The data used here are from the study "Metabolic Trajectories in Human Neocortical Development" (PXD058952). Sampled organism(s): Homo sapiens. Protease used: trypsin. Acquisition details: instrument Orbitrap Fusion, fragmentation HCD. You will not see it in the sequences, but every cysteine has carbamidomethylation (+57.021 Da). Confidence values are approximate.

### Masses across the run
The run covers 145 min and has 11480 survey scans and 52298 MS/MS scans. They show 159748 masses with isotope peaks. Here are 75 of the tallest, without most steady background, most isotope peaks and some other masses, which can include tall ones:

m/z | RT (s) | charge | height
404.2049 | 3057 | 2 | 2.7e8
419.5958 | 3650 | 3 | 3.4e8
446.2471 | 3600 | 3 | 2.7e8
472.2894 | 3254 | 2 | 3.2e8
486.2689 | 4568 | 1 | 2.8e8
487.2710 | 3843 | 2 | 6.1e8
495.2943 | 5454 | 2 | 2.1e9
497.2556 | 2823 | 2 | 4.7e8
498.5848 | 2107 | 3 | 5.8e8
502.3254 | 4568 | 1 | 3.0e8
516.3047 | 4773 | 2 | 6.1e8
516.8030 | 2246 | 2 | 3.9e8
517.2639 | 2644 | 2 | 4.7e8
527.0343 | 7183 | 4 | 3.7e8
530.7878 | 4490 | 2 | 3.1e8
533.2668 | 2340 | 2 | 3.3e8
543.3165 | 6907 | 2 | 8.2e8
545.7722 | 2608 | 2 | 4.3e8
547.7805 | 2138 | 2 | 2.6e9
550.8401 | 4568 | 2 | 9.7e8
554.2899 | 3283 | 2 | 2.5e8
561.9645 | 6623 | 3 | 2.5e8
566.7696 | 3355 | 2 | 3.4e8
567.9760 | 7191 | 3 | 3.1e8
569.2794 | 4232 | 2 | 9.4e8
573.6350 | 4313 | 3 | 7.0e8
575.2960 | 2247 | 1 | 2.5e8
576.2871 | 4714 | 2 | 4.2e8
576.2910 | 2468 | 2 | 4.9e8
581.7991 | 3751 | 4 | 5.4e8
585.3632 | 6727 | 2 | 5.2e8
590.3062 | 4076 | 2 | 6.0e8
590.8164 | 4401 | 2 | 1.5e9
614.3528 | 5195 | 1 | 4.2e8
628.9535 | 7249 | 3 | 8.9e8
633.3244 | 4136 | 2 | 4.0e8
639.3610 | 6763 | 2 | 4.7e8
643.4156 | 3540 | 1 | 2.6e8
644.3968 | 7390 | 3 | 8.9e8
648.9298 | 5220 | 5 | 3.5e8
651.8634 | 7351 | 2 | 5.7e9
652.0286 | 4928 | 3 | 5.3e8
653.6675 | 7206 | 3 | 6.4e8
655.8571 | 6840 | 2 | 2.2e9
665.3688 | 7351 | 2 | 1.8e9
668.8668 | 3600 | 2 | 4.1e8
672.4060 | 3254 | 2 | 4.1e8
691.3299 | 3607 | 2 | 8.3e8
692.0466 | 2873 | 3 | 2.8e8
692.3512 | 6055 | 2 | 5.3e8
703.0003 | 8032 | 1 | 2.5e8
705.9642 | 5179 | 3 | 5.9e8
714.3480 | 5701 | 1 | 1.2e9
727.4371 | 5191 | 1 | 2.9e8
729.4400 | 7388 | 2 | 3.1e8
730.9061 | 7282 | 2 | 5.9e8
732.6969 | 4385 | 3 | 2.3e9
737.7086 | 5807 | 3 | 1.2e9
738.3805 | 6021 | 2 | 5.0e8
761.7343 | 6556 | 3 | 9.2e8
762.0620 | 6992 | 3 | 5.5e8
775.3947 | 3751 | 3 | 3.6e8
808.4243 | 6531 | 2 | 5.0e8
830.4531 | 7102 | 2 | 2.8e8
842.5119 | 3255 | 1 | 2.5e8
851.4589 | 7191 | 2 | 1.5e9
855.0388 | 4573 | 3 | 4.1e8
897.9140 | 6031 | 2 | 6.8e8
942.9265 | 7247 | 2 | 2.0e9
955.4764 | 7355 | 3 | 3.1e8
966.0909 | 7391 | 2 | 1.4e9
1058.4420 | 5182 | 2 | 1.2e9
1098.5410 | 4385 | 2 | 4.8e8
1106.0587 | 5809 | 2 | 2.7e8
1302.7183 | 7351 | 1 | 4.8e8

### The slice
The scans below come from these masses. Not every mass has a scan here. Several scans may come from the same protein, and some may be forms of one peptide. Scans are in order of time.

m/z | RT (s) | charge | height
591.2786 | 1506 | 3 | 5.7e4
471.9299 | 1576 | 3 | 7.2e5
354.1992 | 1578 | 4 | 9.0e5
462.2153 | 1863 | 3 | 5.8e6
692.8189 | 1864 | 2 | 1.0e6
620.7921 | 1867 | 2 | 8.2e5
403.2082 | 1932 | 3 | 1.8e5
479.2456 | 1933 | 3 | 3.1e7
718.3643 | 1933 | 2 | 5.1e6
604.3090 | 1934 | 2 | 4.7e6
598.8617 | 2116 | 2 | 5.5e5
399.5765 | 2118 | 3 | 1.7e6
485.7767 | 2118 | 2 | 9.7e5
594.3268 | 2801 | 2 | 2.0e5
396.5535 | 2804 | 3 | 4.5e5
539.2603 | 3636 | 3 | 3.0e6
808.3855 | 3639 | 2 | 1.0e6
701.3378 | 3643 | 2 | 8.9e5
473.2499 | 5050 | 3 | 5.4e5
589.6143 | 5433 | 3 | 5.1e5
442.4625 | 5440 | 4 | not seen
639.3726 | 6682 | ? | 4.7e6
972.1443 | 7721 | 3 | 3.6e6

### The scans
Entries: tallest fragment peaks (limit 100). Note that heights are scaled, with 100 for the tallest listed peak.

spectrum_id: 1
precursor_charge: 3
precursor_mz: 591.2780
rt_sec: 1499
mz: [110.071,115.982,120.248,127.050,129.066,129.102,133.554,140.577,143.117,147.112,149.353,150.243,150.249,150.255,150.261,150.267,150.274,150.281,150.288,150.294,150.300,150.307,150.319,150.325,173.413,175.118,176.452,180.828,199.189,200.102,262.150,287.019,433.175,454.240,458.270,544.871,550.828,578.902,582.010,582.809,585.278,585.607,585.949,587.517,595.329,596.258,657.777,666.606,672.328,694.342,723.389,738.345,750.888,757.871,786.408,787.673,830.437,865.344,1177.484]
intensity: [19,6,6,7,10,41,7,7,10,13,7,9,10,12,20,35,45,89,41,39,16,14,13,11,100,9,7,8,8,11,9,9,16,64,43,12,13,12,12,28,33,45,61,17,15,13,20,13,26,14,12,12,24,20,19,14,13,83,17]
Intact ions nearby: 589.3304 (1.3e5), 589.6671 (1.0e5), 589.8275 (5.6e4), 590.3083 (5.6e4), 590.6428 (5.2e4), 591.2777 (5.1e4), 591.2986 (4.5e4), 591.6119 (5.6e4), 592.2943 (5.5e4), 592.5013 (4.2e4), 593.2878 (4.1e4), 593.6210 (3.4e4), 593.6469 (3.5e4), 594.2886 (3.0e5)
Assignments:
- 175.118: y1 +R
- 458.270: y4 +PSV
- 595.329: y5 +H
- 723.389: y7 +GA
- 454.240: y9++ +PS
- 865.344: b9
- 433.175: b9++
- 1177.484: b13
- 657.777: b14++ +H
- 110.071: Imm-H
Top hit: SSGRSGSMDPSGAHPSVR [good]
From: KH domain-containing, RNA-binding, signal transduction-associated protein 1 (KHDRBS1, Q07666)

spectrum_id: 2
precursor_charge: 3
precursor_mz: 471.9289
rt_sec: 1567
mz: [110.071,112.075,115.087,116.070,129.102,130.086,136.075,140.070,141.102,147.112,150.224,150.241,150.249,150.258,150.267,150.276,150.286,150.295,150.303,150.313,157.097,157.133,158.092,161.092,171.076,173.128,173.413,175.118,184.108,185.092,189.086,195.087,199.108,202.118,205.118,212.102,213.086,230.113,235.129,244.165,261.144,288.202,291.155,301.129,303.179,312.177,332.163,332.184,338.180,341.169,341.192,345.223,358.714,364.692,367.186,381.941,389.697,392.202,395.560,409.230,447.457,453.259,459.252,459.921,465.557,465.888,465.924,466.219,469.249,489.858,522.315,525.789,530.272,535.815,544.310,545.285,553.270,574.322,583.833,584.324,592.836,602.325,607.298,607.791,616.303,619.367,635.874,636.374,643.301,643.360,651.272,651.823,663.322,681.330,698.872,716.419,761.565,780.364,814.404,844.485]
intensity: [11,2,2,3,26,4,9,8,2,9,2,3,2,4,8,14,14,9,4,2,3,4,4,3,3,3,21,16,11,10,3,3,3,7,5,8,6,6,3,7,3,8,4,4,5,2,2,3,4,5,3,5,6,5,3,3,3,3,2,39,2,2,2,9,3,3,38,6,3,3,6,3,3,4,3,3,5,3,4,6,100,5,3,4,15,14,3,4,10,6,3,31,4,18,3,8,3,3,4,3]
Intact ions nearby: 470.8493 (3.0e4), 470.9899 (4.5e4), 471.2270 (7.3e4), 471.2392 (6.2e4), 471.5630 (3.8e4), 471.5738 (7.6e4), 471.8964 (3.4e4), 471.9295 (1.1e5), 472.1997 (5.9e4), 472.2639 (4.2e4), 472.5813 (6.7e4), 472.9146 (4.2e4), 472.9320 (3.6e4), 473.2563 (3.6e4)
Assignments:
- 175.118: y1 +R
- 312.177: y2 +H
- 409.230: y3 +P
- 205.118: y3++
- 522.315: y4 +L
- 619.367: y5 +P
- 716.419: y6 +P
- 358.714: y6++
- 844.485: y7 +Q
- 544.310: y9++ +SR
- 592.836: y10++ +P
- 395.560: y10+++
- 643.360: y11++ +T
- 230.113: b2 +QT
- 158.092: y1-NH3
- 392.202: y3-NH3
- 583.833: y10-H2O++
- 584.324: y10-NH3++
- 212.102: b2-H2O
- 213.086: b2-NH3
- 553.270: b5-NH3
- 681.330: b6-NH3
- 341.169: b6-NH3++
- 389.697: b7-NH3++
- 202.118: a2
- 465.924: precursor-H2O+++
- 157.097: PS-CO internal
- 185.092: PS internal
- 199.108: TP internal
- 341.192: PSR internal
- 469.249: PSRQ internal
- 110.071: Imm-H
Top hit: QTPSRQPPLPHR [firm]
From: KH domain-containing, RNA-binding, signal transduction-associated protein 1 (KHDRBS1, Q07666)

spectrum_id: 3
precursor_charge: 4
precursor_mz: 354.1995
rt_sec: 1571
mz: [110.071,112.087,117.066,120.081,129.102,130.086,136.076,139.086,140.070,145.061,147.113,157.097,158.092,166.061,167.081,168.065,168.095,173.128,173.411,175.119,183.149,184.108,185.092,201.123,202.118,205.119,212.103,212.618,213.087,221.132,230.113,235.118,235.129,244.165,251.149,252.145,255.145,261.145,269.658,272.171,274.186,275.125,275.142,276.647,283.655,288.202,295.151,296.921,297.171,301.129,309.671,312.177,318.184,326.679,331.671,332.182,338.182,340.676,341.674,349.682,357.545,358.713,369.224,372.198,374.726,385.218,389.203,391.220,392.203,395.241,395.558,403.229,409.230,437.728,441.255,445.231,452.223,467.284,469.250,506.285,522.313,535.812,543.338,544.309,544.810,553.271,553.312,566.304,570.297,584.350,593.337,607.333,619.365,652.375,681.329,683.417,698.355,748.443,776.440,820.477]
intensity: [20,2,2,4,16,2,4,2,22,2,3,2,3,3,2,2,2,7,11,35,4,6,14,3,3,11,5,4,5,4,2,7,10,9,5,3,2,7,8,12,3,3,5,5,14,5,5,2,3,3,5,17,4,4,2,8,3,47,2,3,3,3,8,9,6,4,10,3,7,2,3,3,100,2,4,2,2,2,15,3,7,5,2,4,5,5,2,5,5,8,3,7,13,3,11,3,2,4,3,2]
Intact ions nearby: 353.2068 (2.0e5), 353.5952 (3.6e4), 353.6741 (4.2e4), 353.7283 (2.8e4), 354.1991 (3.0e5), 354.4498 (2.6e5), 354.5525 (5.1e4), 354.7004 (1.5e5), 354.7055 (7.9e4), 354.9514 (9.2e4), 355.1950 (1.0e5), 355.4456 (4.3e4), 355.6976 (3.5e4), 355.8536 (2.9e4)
The same neutral mass as scan 2, at another charge and at about the same time. Recurring here: scan 2's y2, y3, y3++, y4, y5, y6++, y9++ and y10+++.
Assignments:
- 175.119: y1 +R
- 312.177: y2 +H
- 409.230: y3 +P
- 205.119: y3++
- 522.313: y4 +L
- 619.365: y5 +P
- 358.713: y6++ +P
- 544.309: y9++ +SRQ
- 395.558: y10+++ +P
- 296.921: y10++++
- 230.113: b2 +QT
- 570.297: b5 +PSR
- 698.355: b6 +Q
- 349.682: b6++
- 158.092: y1-NH3
- 295.151: y2-NH3
- 391.220: y3-H2O
- 392.203: y3-NH3
- 212.103: b2-H2O
- 213.087: b2-NH3
- 553.271: b5-NH3
- 276.647: b5-H2O++
- 681.329: b6-NH3
- 340.676: b6-H2O++
- 389.203: b7-H2O++
- 437.728: b8-H2O++
- 202.118: a2
- 157.097: PS-CO internal
- 167.081: PS-H2O internal
- 185.092: PS internal
- 235.118: PH internal
- 372.198: SRQ internal
- 469.250: PSRQ internal
- 566.304: PSRQP internal
- 110.071: Imm-H
- 112.087: Imm-R-NH3
- 297.171: y10++++ M+1
- 544.810: y9++ M+1
Top hit: QTPSRQPPLPHR [firm]
From: KH domain-containing, RNA-binding, signal transduction-associated protein 1 (KHDRBS1, Q07666)

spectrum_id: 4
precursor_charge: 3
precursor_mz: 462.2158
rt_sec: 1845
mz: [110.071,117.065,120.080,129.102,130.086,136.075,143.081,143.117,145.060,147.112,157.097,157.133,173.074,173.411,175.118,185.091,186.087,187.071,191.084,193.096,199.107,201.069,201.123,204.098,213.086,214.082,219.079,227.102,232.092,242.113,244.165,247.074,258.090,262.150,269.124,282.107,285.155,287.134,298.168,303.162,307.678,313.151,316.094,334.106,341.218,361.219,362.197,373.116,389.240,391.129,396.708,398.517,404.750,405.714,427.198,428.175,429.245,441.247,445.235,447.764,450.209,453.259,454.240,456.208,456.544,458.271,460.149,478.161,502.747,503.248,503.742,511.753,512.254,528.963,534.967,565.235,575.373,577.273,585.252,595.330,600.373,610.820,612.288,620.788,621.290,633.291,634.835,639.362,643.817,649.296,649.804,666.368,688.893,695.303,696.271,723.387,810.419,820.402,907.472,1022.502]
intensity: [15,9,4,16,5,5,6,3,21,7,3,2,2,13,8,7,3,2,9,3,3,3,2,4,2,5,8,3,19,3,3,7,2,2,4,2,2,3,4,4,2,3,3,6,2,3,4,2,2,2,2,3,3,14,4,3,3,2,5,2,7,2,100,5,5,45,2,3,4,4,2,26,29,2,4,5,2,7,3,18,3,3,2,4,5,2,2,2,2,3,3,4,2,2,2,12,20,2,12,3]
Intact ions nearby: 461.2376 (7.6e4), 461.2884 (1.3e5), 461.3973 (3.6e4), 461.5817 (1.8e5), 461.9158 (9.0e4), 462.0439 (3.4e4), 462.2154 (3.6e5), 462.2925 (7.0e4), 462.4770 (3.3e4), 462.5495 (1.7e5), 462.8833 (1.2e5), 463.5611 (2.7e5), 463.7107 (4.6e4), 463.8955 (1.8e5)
Against scan 1, the neutral mass is about 387.19 Da lighter. Recurring here: scan 1's y1, y4, y5, y7 and y9++. Shifted by that mass: scan 1's b9 to 478.161 (b5 here).
Assignments:
- 175.118: y1 +R
- 361.219: y3 +SV
- 458.271: y4 +P
- 595.330: y5 +H
- 298.168: y5++
- 666.368: y6 +A
- 723.387: y7 +G
- 362.197: y7++
- 810.419: y8 +S
- 405.714: y8++
- 907.472: y9 +P
- 454.240: y9++
- 1022.502: y10 +D
- 511.753: y10++
- 577.273: y11++ +M
- 620.788: y12++ +S
- 649.296: y13++ +G
- 145.060: b2 +SG
- 232.092: b3 +S
- 478.161: b5 +MD
- 441.247: y4-NH3
- 396.708: y8-H2O++
- 445.235: y9-H2O++
- 502.747: y10-H2O++
- 214.082: b3-H2O
- 460.149: b5-H2O
- 117.065: a2
- 204.098: a3
- 456.208: precursor-H2O+++
- 157.097: PS-CO internal
- 185.091: PS internal
- 191.084: SM-CO internal
- 201.069: SM-H2O internal
- 213.086: DP internal
- 219.079: SM internal
- 242.113: PSG internal
- 247.074: MD internal
- 313.151: PSGA internal
- 316.094: SMD-H2O internal
- 334.106: SMD internal
- 391.129: GSMD internal
- 450.209: PSGAH internal
- 110.071: Imm-H
- 456.544: precursor-H2O+++ M+1
- 503.248: y10-H2O++ M+1
- 512.254: y10++ M+1
- 621.290: y12++ M+1
- 649.804: y13++ M+1
Top hit: SGSMDPSGAHPSVR [firm]
From: KH domain-containing, RNA-binding, signal transduction-associated protein 1 (KHDRBS1, Q07666)

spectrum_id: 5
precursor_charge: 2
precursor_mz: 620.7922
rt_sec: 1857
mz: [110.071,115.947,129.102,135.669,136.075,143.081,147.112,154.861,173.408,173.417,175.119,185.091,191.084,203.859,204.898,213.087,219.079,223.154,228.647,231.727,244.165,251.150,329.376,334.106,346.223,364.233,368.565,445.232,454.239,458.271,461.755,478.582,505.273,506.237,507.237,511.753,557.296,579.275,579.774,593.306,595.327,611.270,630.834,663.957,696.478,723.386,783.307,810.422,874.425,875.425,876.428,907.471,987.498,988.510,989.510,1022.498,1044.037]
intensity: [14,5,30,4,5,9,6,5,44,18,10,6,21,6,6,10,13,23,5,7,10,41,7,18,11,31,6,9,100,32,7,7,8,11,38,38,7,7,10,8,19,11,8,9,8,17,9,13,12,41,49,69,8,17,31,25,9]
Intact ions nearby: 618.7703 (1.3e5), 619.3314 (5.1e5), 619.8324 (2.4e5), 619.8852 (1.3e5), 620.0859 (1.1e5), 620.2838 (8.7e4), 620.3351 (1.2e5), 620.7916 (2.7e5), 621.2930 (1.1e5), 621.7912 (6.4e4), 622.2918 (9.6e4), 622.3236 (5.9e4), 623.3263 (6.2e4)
Against scan 4, this peptide measures about 144.06 Da lighter. The peaks in common include that scan's y4, y5, y7, y8, y9, y9++, y10 and y10++. Moved by the same mass: scan 4's b5 to 334.106 (b3 here).
Assignments:
- 175.119: y1 +R
- 458.271: y4 +PSV
- 595.327: y5 +H
- 723.386: y7 +GA
- 810.422: y8 +S
- 907.471: y9 +P
- 454.239: y9++
- 1022.498: y10 +D
- 511.753: y10++
- 219.079: b2 +SM
- 334.106: b3 +D
- 783.307: b8
- 445.232: y9-H2O++
- 191.084: a2
- 185.091: PS internal
- 213.087: DP internal
- 110.071: Imm-H
Top hit: SMDPSGAHPSVR [firm]
From: KH domain-containing, RNA-binding, signal transduction-associated protein 1 (KHDRBS1, Q07666)

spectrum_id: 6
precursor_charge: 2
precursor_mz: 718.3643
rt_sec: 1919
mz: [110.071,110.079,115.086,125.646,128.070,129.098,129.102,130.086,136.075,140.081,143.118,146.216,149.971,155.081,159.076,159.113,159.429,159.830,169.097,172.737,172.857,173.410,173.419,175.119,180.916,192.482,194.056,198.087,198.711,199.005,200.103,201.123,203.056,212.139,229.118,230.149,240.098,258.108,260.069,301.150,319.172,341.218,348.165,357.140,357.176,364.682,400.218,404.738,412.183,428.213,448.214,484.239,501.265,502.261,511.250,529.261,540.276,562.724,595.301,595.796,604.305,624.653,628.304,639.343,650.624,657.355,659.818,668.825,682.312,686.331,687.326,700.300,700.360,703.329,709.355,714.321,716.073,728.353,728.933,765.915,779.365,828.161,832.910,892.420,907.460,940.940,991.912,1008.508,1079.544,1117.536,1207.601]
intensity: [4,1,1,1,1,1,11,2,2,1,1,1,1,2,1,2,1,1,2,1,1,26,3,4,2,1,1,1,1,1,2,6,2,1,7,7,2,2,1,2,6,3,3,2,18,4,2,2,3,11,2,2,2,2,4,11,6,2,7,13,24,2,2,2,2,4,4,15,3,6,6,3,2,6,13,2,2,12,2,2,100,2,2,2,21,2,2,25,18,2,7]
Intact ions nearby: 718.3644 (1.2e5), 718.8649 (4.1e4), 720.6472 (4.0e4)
Assignments:
- 175.119: y1 +R
- 319.172: y3 +SG
- 448.214: y4 +E
- 682.312: y6 +SF
- 779.365: y7 +P
- 907.460: y8 +K
- 1008.508: y9 +T
- 1079.544: y10 +A
- 540.276: y10++
- 1207.601: y11 +Q
- 604.305: y11++
- 668.825: y12++ +E
- 229.118: b2 +VE
- 357.176: b3 +Q
- 428.213: b4 +A
- 529.261: b5 +T
- 657.355: b6 +K
- 595.301: y11-H2O++
- 595.796: y11-NH3++
- 659.818: y12-H2O++
- 511.250: b5-H2O
- 639.343: b6-H2O
- 201.123: a2
- 400.218: a4
- 501.265: a5
- 709.355: precursor-H2O++
- 200.103: QA internal
- 212.139: TK-H2O internal
- 230.149: TK internal
- 240.098: EQ-H2O internal
- 258.108: EQ internal
- 301.150: QAT internal
Top hit: VEQATKPSFESGR [firm]
From: RNA-binding motif protein, X chromosome (RBMX, P38159)

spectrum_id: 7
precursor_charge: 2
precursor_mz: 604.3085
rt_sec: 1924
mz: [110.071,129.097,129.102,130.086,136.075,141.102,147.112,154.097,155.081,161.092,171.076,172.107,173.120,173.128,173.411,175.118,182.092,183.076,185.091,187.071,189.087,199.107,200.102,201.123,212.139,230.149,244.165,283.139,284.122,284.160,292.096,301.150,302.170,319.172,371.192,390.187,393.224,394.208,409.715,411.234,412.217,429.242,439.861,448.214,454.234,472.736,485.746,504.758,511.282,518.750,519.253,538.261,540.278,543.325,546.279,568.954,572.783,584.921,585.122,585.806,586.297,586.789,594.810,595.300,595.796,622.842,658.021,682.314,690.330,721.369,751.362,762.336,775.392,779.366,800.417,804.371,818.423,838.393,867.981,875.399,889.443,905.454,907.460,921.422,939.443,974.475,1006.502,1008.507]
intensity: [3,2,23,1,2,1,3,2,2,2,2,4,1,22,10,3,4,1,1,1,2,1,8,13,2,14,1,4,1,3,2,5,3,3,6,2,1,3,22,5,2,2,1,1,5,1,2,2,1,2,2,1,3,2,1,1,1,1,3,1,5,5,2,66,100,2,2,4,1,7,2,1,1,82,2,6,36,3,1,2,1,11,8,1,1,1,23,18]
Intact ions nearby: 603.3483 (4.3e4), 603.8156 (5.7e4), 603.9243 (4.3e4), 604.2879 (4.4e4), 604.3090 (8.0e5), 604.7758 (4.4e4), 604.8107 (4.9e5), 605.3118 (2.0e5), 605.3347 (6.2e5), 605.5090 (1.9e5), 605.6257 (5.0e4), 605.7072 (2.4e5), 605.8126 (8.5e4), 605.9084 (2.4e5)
Compared with scan 6, this peptide measures about 228.11 Da lighter. The two peak together, so the shorter may have broken off the longer in the ion source. Shared peaks include scan 6's y1, y3, y4, y6, y7, y8, y9 and y10++. Moved by the same mass: scan 6's b4 to 200.102 (b2 here), b5 to 301.150 (b3 here), b6 to 429.242 (b4 here).
Assignments:
- 175.118: y1 +R
- 319.172: y3 +SG
- 448.214: y4 +E
- 682.314: y6 +SF
- 779.366: y7 +P
- 390.187: y7++
- 907.460: y8 +K
- 454.234: y8++
- 1008.507: y9 +T
- 504.758: y9++
- 540.278: y10++ +A
- 200.102: b2 +QA
- 301.150: b3 +T
- 429.242: b4 +K
- 889.443: b8
- 762.336: y7-NH3
- 182.092: b2-H2O
- 183.076: b2-NH3
- 283.139: b3-H2O
- 284.122: b3-NH3
- 411.234: b4-H2O
- 412.217: b4-NH3
- 172.107: a2
- 595.300: precursor-H2O++
- 595.796: precursor-NH3++
- 185.091: PS internal
- 212.139: TK-H2O internal
- 230.149: TK internal
Top hit: QATKPSFESGR [firm]
From: RNA-binding motif protein, X chromosome (RBMX, P38159)

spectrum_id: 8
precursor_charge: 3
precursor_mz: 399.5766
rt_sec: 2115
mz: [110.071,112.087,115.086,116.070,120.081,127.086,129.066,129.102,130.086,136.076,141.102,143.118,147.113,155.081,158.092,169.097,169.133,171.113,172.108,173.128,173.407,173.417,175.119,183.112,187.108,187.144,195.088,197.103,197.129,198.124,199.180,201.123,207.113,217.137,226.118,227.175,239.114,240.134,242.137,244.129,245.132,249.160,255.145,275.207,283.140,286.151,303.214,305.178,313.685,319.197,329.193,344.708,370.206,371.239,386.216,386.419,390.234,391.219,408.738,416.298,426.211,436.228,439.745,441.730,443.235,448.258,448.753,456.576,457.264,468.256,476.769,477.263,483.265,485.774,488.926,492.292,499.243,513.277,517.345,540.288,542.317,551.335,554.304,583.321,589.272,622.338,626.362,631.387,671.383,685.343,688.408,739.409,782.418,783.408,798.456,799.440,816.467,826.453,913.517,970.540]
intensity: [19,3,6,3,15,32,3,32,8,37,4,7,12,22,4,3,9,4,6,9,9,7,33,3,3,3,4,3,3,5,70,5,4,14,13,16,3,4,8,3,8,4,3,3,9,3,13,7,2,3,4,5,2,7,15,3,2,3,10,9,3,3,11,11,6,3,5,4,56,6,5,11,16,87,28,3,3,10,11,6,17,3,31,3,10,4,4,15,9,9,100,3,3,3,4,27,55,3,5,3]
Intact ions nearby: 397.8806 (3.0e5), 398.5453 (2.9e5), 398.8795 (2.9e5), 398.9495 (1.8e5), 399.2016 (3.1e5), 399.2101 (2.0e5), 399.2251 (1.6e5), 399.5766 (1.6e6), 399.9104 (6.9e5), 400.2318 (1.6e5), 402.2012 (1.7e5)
Assignments:
- 175.119: y1 +R
- 303.214: y2 +K
- 416.298: y3 +I
- 517.345: y4 +T
- 631.387: y5 +N
- 688.408: y6 +G
- 344.708: y6++
- 816.467: y7 +Q
- 408.738: y7++
- 913.517: y8 +P
- 457.264: y8++
- 305.178: y8+++
- 970.540: y9 +G
- 485.774: y9++
- 542.317: y10++ +L
- 227.175: b2 +IL
- 158.092: y1-NH3
- 671.383: y6-NH3
- 798.456: y7-H2O
- 799.440: y7-NH3
- 448.258: y8-H2O++
- 448.753: y8-NH3++
- 476.769: y9-H2O++
- 477.263: y9-NH3++
- 199.180: a2
- 127.086: GP-CO internal
- 143.118: LG-CO internal
- 155.081: GP internal
- 171.113: LG internal
- 198.124: PQ-CO internal
- 226.118: PQ internal
- 283.140: GPQ internal
- 112.087: Imm-R-NH3
Top hit: ILGPQGNTIKR [firm]
From: KH domain-containing, RNA-binding, signal transduction-associated protein 1 (KHDRBS1, Q07666)

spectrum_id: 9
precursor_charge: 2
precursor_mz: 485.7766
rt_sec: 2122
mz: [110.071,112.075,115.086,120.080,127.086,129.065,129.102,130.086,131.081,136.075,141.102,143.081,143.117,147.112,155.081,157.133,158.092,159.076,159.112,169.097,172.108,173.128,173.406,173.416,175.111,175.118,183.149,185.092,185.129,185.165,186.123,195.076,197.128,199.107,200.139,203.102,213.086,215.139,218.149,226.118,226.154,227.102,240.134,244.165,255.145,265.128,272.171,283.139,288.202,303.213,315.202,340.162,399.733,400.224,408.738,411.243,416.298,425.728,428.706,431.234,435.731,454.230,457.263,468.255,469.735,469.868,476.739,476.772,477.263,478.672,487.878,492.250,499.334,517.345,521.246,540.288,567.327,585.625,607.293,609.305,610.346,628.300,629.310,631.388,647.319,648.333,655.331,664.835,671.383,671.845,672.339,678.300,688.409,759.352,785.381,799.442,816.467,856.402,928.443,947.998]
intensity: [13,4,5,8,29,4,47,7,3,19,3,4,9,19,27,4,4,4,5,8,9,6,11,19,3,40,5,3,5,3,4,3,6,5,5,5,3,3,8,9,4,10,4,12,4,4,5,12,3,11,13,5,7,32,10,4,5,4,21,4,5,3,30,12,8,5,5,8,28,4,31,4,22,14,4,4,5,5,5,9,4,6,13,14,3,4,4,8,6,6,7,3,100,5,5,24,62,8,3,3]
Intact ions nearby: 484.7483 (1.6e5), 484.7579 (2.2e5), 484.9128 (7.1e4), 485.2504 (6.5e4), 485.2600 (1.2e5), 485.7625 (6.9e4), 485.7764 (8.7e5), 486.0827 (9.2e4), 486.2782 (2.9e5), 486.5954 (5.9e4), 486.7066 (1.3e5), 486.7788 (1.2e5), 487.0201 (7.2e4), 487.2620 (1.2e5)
Compared with scan 8, the neutral mass is about 226.17 Da lighter. The two peak together, so the shorter may have broken off the longer in the ion source. The peaks in common include scan 8's y2, y3, y4, y5, y6, y7, y7++ and y8++.
Assignments:
- 175.118: y1 +R
- 303.213: y2 +K
- 416.298: y3 +I
- 517.345: y4 +T
- 631.388: y5 +N
- 688.409: y6 +G
- 816.467: y7 +Q
- 408.738: y7++
- 457.263: y8++ +P
- 155.081: b2 +GP
- 283.139: b3 +Q
- 340.162: b4 +G
- 158.092: y1-NH3
- 499.334: y4-H2O
- 671.383: y6-NH3
- 799.442: y7-NH3
- 399.733: y7-H2O++
- 400.224: y7-NH3++
- 265.128: b3-H2O
- 127.086: a2
- 255.145: a3
- 476.772: precursor-H2O++
- 477.263: precursor-NH3++
- 197.128: TI-H2O internal
- 215.139: TI internal
- 226.118: PQ internal
Top hit: GPQGNTIKR [firm]
From: KH domain-containing, RNA-binding, signal transduction-associated protein 1 (KHDRBS1, Q07666)

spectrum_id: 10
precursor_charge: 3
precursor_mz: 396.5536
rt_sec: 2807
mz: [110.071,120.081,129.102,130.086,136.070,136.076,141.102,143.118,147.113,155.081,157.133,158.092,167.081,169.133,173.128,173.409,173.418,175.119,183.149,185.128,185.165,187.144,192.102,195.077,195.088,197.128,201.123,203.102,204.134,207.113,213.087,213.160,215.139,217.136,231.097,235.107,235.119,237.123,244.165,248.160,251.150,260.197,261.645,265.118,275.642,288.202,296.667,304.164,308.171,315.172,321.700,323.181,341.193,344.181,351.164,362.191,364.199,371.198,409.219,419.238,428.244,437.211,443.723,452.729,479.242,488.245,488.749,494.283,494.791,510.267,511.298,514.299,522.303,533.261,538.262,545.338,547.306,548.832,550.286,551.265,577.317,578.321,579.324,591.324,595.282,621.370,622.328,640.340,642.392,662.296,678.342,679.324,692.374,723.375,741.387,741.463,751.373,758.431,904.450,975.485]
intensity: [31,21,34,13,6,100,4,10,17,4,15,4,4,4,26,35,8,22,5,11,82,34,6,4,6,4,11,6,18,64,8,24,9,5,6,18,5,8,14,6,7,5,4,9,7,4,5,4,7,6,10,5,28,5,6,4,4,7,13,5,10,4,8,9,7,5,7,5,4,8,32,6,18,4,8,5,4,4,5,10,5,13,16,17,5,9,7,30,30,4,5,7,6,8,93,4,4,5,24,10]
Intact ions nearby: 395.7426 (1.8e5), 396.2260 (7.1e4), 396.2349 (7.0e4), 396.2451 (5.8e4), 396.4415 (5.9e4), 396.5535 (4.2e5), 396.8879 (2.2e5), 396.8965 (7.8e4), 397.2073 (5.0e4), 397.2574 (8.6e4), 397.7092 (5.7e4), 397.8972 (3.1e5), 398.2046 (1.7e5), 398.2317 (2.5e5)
Assignments:
- 147.113: y1 +K
- 204.134: y2 +G
- 341.193: y3 +H
- 511.298: y5 +GL
- 640.340: y6 +E
- 741.387: y7 +T
- 371.198: y7++
- 904.450: y8 +Y
- 452.729: y8++
- 975.485: y9 +A
- 488.245: y9++
- 213.160: b2 +VL
- 129.102: y1-H2O
- 130.086: y1-NH3
- 323.181: y3-H2O
- 622.328: y6-H2O
- 723.375: y7-H2O
- 362.191: y7-H2O++
- 443.723: y8-H2O++
- 479.242: y9-H2O++
- 185.165: a2
- 157.133: LA-CO internal
- 185.128: LA internal
- 195.088: HG internal
- 203.102: TE-CO internal
- 207.113: AY-CO internal
- 213.087: TE-H2O internal
- 231.097: TE internal
- 235.107: AY internal
- 237.123: YT-CO internal
- 251.150: LH internal
- 265.118: YT internal
- 308.171: GLH internal
- 437.211: EGLH internal
- 110.071: Imm-H
- 136.076: Imm-Y
Top hit: VLAYTEGLHGK [firm]
From: Neurobeachin (NBEA, Q8NFP9)
Probably mixed in: TLETVPLERK (3+, m/z 395.90): b2 215.139, b3 344.181, y4 545.338, y5 642.392, y6 741.463

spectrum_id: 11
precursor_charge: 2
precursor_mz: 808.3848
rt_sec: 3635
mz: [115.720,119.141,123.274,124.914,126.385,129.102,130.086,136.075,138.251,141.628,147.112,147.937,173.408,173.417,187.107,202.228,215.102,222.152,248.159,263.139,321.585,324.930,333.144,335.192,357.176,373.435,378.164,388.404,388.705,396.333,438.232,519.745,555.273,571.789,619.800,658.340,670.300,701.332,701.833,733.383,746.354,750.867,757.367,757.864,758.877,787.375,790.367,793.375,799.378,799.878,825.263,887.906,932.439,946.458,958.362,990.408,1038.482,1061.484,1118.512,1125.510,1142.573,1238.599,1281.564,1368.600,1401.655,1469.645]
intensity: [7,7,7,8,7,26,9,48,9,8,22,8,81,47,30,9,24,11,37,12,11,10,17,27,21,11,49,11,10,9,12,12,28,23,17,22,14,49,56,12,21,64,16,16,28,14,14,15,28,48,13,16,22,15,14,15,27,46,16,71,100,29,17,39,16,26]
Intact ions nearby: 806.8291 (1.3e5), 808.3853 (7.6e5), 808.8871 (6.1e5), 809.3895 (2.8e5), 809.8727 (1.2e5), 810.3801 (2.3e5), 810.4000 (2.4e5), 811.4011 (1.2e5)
Assignments:
- 147.112: y1 +K
- 248.159: y2 +T
- 335.192: y3 +S
- 555.273: y5 +GY
- 670.300: y6 +D
- 1038.482: y9 +PRD
- 519.745: y9++
- 1125.510: y10 +S
- 1238.599: y11 +L
- 619.800: y11++
- 1401.655: y12 +Y
- 701.332: y12++
- 750.867: y13++ +V
- 215.102: b2 +DV
- 378.164: b3 +Y
- 946.458: b8
- 1061.484: b9 +D
- 1118.512: b10 +G
- 1281.564: b11 +Y
- 1368.600: b12 +S
- 1469.645: b13 +T
- 129.102: y1-H2O
- 130.086: y1-NH3
- 187.107: a2
- 799.378: precursor-H2O++
- 263.139: VY internal
- 136.075: Imm-Y
- 701.833: y12++ M+1
- 799.878: precursor-H2O++ M+1
Top hit: DVYLSPRDDGYSTK [firm]
From: RNA-binding motif protein, X chromosome (RBMX, P38159) (or a close relative)

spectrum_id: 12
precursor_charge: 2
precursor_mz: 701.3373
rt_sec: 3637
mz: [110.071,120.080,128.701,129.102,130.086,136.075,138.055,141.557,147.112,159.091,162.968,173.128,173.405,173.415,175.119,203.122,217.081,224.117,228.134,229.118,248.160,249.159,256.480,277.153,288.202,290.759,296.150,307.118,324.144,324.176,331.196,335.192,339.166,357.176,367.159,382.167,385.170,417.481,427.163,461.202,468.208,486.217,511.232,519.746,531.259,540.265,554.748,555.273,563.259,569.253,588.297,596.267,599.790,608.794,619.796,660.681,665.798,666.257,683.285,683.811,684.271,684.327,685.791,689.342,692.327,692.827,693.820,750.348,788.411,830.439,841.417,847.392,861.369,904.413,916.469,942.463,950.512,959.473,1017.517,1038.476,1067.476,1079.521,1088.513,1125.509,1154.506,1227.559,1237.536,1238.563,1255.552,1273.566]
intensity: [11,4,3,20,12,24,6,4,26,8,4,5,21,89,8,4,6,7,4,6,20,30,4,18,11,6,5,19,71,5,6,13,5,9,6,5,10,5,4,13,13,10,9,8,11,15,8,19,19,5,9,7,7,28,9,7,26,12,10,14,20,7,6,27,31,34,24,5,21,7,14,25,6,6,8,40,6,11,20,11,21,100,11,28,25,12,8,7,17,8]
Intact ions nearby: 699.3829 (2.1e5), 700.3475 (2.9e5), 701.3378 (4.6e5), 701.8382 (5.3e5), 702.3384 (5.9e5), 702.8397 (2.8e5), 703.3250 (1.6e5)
Compared with scan 11, this peptide measures about 214.10 Da lighter. Shared peaks include that scan's y1, y2, y3, y5, y9, y9++, y10 and y11++. Moved by the same mass: scan 11's b9 to 847.392 (b7 here), b10 to 904.413 (b8 here), b11 to 1067.476 (b9 here), b12 to 1154.506 (b10 here), b13 to 1255.552 (b11 here).
Assignments:
- 147.112: y1 +K
- 248.160: y2 +T
- 335.192: y3 +S
- 555.273: y5 +GY
- 1038.476: y9
- 519.746: y9++
- 1125.509: y10 +S
- 563.259: y10++
- 619.796: y11++ +L
- 277.153: b2 +YL
- 847.392: b7
- 904.413: b8 +G
- 1067.476: b9 +Y
- 1154.506: b10 +S
- 1255.552: b11 +T
- 129.102: y1-H2O
- 130.086: y1-NH3
- 511.232: y9-NH3++
- 554.748: y10-NH3++
- 1237.536: b11-H2O
- 249.159: a2
- 1227.559: a11
- 692.327: precursor-H2O++
- 136.075: Imm-Y
- 692.827: precursor-H2O++ M+1
Top hit: YLSPRDDGYSTK [firm]
From: RNA-binding motif protein, X chromosome (RBMX, P38159) (or a close relative)

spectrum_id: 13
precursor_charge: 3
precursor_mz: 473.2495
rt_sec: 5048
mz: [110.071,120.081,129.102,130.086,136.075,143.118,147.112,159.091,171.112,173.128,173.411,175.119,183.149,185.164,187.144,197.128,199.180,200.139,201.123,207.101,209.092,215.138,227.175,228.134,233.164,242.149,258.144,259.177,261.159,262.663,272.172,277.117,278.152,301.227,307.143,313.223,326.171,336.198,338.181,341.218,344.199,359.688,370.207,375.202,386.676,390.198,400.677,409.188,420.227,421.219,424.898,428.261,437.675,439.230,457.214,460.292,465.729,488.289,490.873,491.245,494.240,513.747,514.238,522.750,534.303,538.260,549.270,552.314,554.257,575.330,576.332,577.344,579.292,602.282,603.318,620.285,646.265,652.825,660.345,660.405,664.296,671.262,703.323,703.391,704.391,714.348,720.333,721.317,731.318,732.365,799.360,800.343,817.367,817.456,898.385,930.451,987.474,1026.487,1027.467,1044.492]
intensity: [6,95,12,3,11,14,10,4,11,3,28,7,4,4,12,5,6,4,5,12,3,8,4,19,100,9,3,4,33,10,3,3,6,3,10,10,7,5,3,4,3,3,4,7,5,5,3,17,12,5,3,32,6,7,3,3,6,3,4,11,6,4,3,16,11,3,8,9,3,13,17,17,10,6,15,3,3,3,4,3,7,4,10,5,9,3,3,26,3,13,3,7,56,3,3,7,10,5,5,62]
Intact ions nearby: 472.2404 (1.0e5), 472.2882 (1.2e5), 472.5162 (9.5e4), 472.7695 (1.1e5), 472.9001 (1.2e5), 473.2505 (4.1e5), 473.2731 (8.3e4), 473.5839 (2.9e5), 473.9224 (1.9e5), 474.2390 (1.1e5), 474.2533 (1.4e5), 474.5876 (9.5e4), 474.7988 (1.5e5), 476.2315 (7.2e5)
Assignments:
- 147.112: y1 +K
- 390.198: y3 +NE
- 491.245: y4 +T
- 620.285: y5 +E
- 703.323: y6 +T(-h2o)
- 817.367: y7 +N
- 409.188: y7++
- 930.451: y8 +L
- 465.729: y8++
- 987.474: y9 +G
- 494.240: y9++
- 1044.492: y10 +G
- 522.750: y10++
- 579.292: y11++ +I
- 652.825: y12++ +F
- 261.159: b2 +LF
- 488.289: b5 +IGG
- 129.102: y1-H2O
- 130.086: y1-NH3
- 258.144: y2-H2O
- 602.282: y5-H2O
- 799.360: y7-H2O
- 800.343: y7-NH3
- 400.677: y7-NH3++
- 457.214: y8-NH3++
- 1026.487: y10-H2O
- 1027.467: y10-NH3
- 513.747: y10-H2O++
- 514.238: y10-NH3++
- 233.164: a2
- 460.292: a5
- 143.118: IG-CO internal
- 171.112: IG internal
- 200.139: LN-CO internal
- 228.134: LN internal
- 341.218: IGGL internal
- 375.202: FIGG internal
- 120.081: Imm-F
Top hit: LFIGGLNT(-h2o)ETNEK [good]; alternatively LFIGGLNTE(-h2o)TNEK [speculative]
From: RNA-binding motif protein, X chromosome (RBMX, P38159) (or a close relative)

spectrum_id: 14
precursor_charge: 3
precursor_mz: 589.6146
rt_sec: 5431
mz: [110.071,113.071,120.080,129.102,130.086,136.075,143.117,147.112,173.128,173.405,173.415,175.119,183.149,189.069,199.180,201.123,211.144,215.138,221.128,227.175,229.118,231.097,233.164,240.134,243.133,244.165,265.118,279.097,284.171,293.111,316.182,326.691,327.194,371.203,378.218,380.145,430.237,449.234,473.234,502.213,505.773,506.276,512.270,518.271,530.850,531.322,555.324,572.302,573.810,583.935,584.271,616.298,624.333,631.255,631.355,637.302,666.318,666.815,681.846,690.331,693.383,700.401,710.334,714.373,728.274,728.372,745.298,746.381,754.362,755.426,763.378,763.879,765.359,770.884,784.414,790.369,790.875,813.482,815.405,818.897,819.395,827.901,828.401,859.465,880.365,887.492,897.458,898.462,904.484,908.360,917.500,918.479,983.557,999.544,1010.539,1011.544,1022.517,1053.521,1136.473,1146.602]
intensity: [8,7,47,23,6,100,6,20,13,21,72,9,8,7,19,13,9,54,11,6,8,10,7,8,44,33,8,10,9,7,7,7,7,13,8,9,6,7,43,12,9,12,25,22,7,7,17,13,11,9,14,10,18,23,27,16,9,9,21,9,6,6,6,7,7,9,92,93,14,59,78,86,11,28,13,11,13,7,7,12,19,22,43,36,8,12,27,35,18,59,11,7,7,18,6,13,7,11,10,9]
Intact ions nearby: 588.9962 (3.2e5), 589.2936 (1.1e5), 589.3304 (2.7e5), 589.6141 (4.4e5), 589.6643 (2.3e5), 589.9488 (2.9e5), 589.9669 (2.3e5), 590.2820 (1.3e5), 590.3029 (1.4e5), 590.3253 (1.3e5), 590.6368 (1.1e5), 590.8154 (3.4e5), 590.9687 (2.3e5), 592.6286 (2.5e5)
Assignments: no ion series assigned
Top hit: unassigned

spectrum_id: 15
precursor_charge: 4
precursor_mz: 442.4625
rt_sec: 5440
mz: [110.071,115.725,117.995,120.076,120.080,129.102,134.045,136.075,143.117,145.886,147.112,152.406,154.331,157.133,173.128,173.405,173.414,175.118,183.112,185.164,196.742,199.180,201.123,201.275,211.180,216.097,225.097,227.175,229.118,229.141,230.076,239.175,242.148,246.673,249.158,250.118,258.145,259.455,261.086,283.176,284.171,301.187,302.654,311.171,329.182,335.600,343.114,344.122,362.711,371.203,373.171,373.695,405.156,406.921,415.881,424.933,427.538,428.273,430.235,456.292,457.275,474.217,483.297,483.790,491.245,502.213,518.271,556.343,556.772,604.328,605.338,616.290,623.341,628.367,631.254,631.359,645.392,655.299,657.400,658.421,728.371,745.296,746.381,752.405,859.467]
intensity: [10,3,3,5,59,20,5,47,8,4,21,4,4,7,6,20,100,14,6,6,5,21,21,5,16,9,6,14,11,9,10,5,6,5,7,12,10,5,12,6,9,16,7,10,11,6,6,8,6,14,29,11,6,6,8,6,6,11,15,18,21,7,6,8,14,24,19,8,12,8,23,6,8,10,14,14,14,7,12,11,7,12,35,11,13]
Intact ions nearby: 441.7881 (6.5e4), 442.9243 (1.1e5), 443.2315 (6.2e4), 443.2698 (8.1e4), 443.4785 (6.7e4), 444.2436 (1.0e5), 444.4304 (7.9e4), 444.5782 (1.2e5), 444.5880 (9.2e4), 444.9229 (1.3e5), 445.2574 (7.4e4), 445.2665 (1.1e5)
Assignments: no ion series assigned
Top hit: unassigned

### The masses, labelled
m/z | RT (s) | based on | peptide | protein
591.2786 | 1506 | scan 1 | SSGRSGSMDPSGAHPSVR | KHDRBS1
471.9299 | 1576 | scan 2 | QTPSRQPPLPHR | KHDRBS1
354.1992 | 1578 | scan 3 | QTPSRQPPLPHR | KHDRBS1
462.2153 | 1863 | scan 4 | SGSMDPSGAHPSVR | KHDRBS1
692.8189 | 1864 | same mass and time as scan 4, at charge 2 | SGSMDPSGAHPSVR | KHDRBS1
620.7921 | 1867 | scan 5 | SMDPSGAHPSVR | KHDRBS1
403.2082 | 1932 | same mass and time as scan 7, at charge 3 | QATKPSFESGR | RBMX
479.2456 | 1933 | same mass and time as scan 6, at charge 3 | VEQATKPSFESGR | RBMX
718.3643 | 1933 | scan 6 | VEQATKPSFESGR | RBMX
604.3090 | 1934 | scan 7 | QATKPSFESGR | RBMX
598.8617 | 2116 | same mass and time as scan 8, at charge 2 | ILGPQGNTIKR | KHDRBS1
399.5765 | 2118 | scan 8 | ILGPQGNTIKR | KHDRBS1
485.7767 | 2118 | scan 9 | GPQGNTIKR | KHDRBS1
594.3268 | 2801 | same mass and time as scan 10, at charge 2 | VLAYTEGLHGK | NBEA
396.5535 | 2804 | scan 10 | VLAYTEGLHGK | NBEA
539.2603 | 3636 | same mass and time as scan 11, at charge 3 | DVYLSPRDDGYSTK | RBMX (or a close relative)
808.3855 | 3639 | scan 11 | DVYLSPRDDGYSTK | RBMX (or a close relative)
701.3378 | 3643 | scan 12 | YLSPRDDGYSTK | RBMX (or a close relative)
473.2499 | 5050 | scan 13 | LFIGGLNT(-h2o)ETNEK (site uncertain) | RBMX (or a close relative)
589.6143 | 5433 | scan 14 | unknown | -
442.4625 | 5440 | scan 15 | unknown | -
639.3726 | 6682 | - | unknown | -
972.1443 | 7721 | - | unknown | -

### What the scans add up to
- Scans 1, 2, 3, 4, 5, 8 and 9: 6 peptides of KH domain-containing, RNA-binding, signal transduction-associated protein 1 (KHDRBS1, Q07666). These scans cover residues 14-43 and 176-186 of its 443 residues.
- Scans 6, 7, 11, 12 and 13: 5 peptides of RNA-binding motif protein, X chromosome (RBMX, P38159). These scans cover residues 10-22, 81-93 and 204-217 of its 391 residues. 3 of the peptides could also come from a close relative.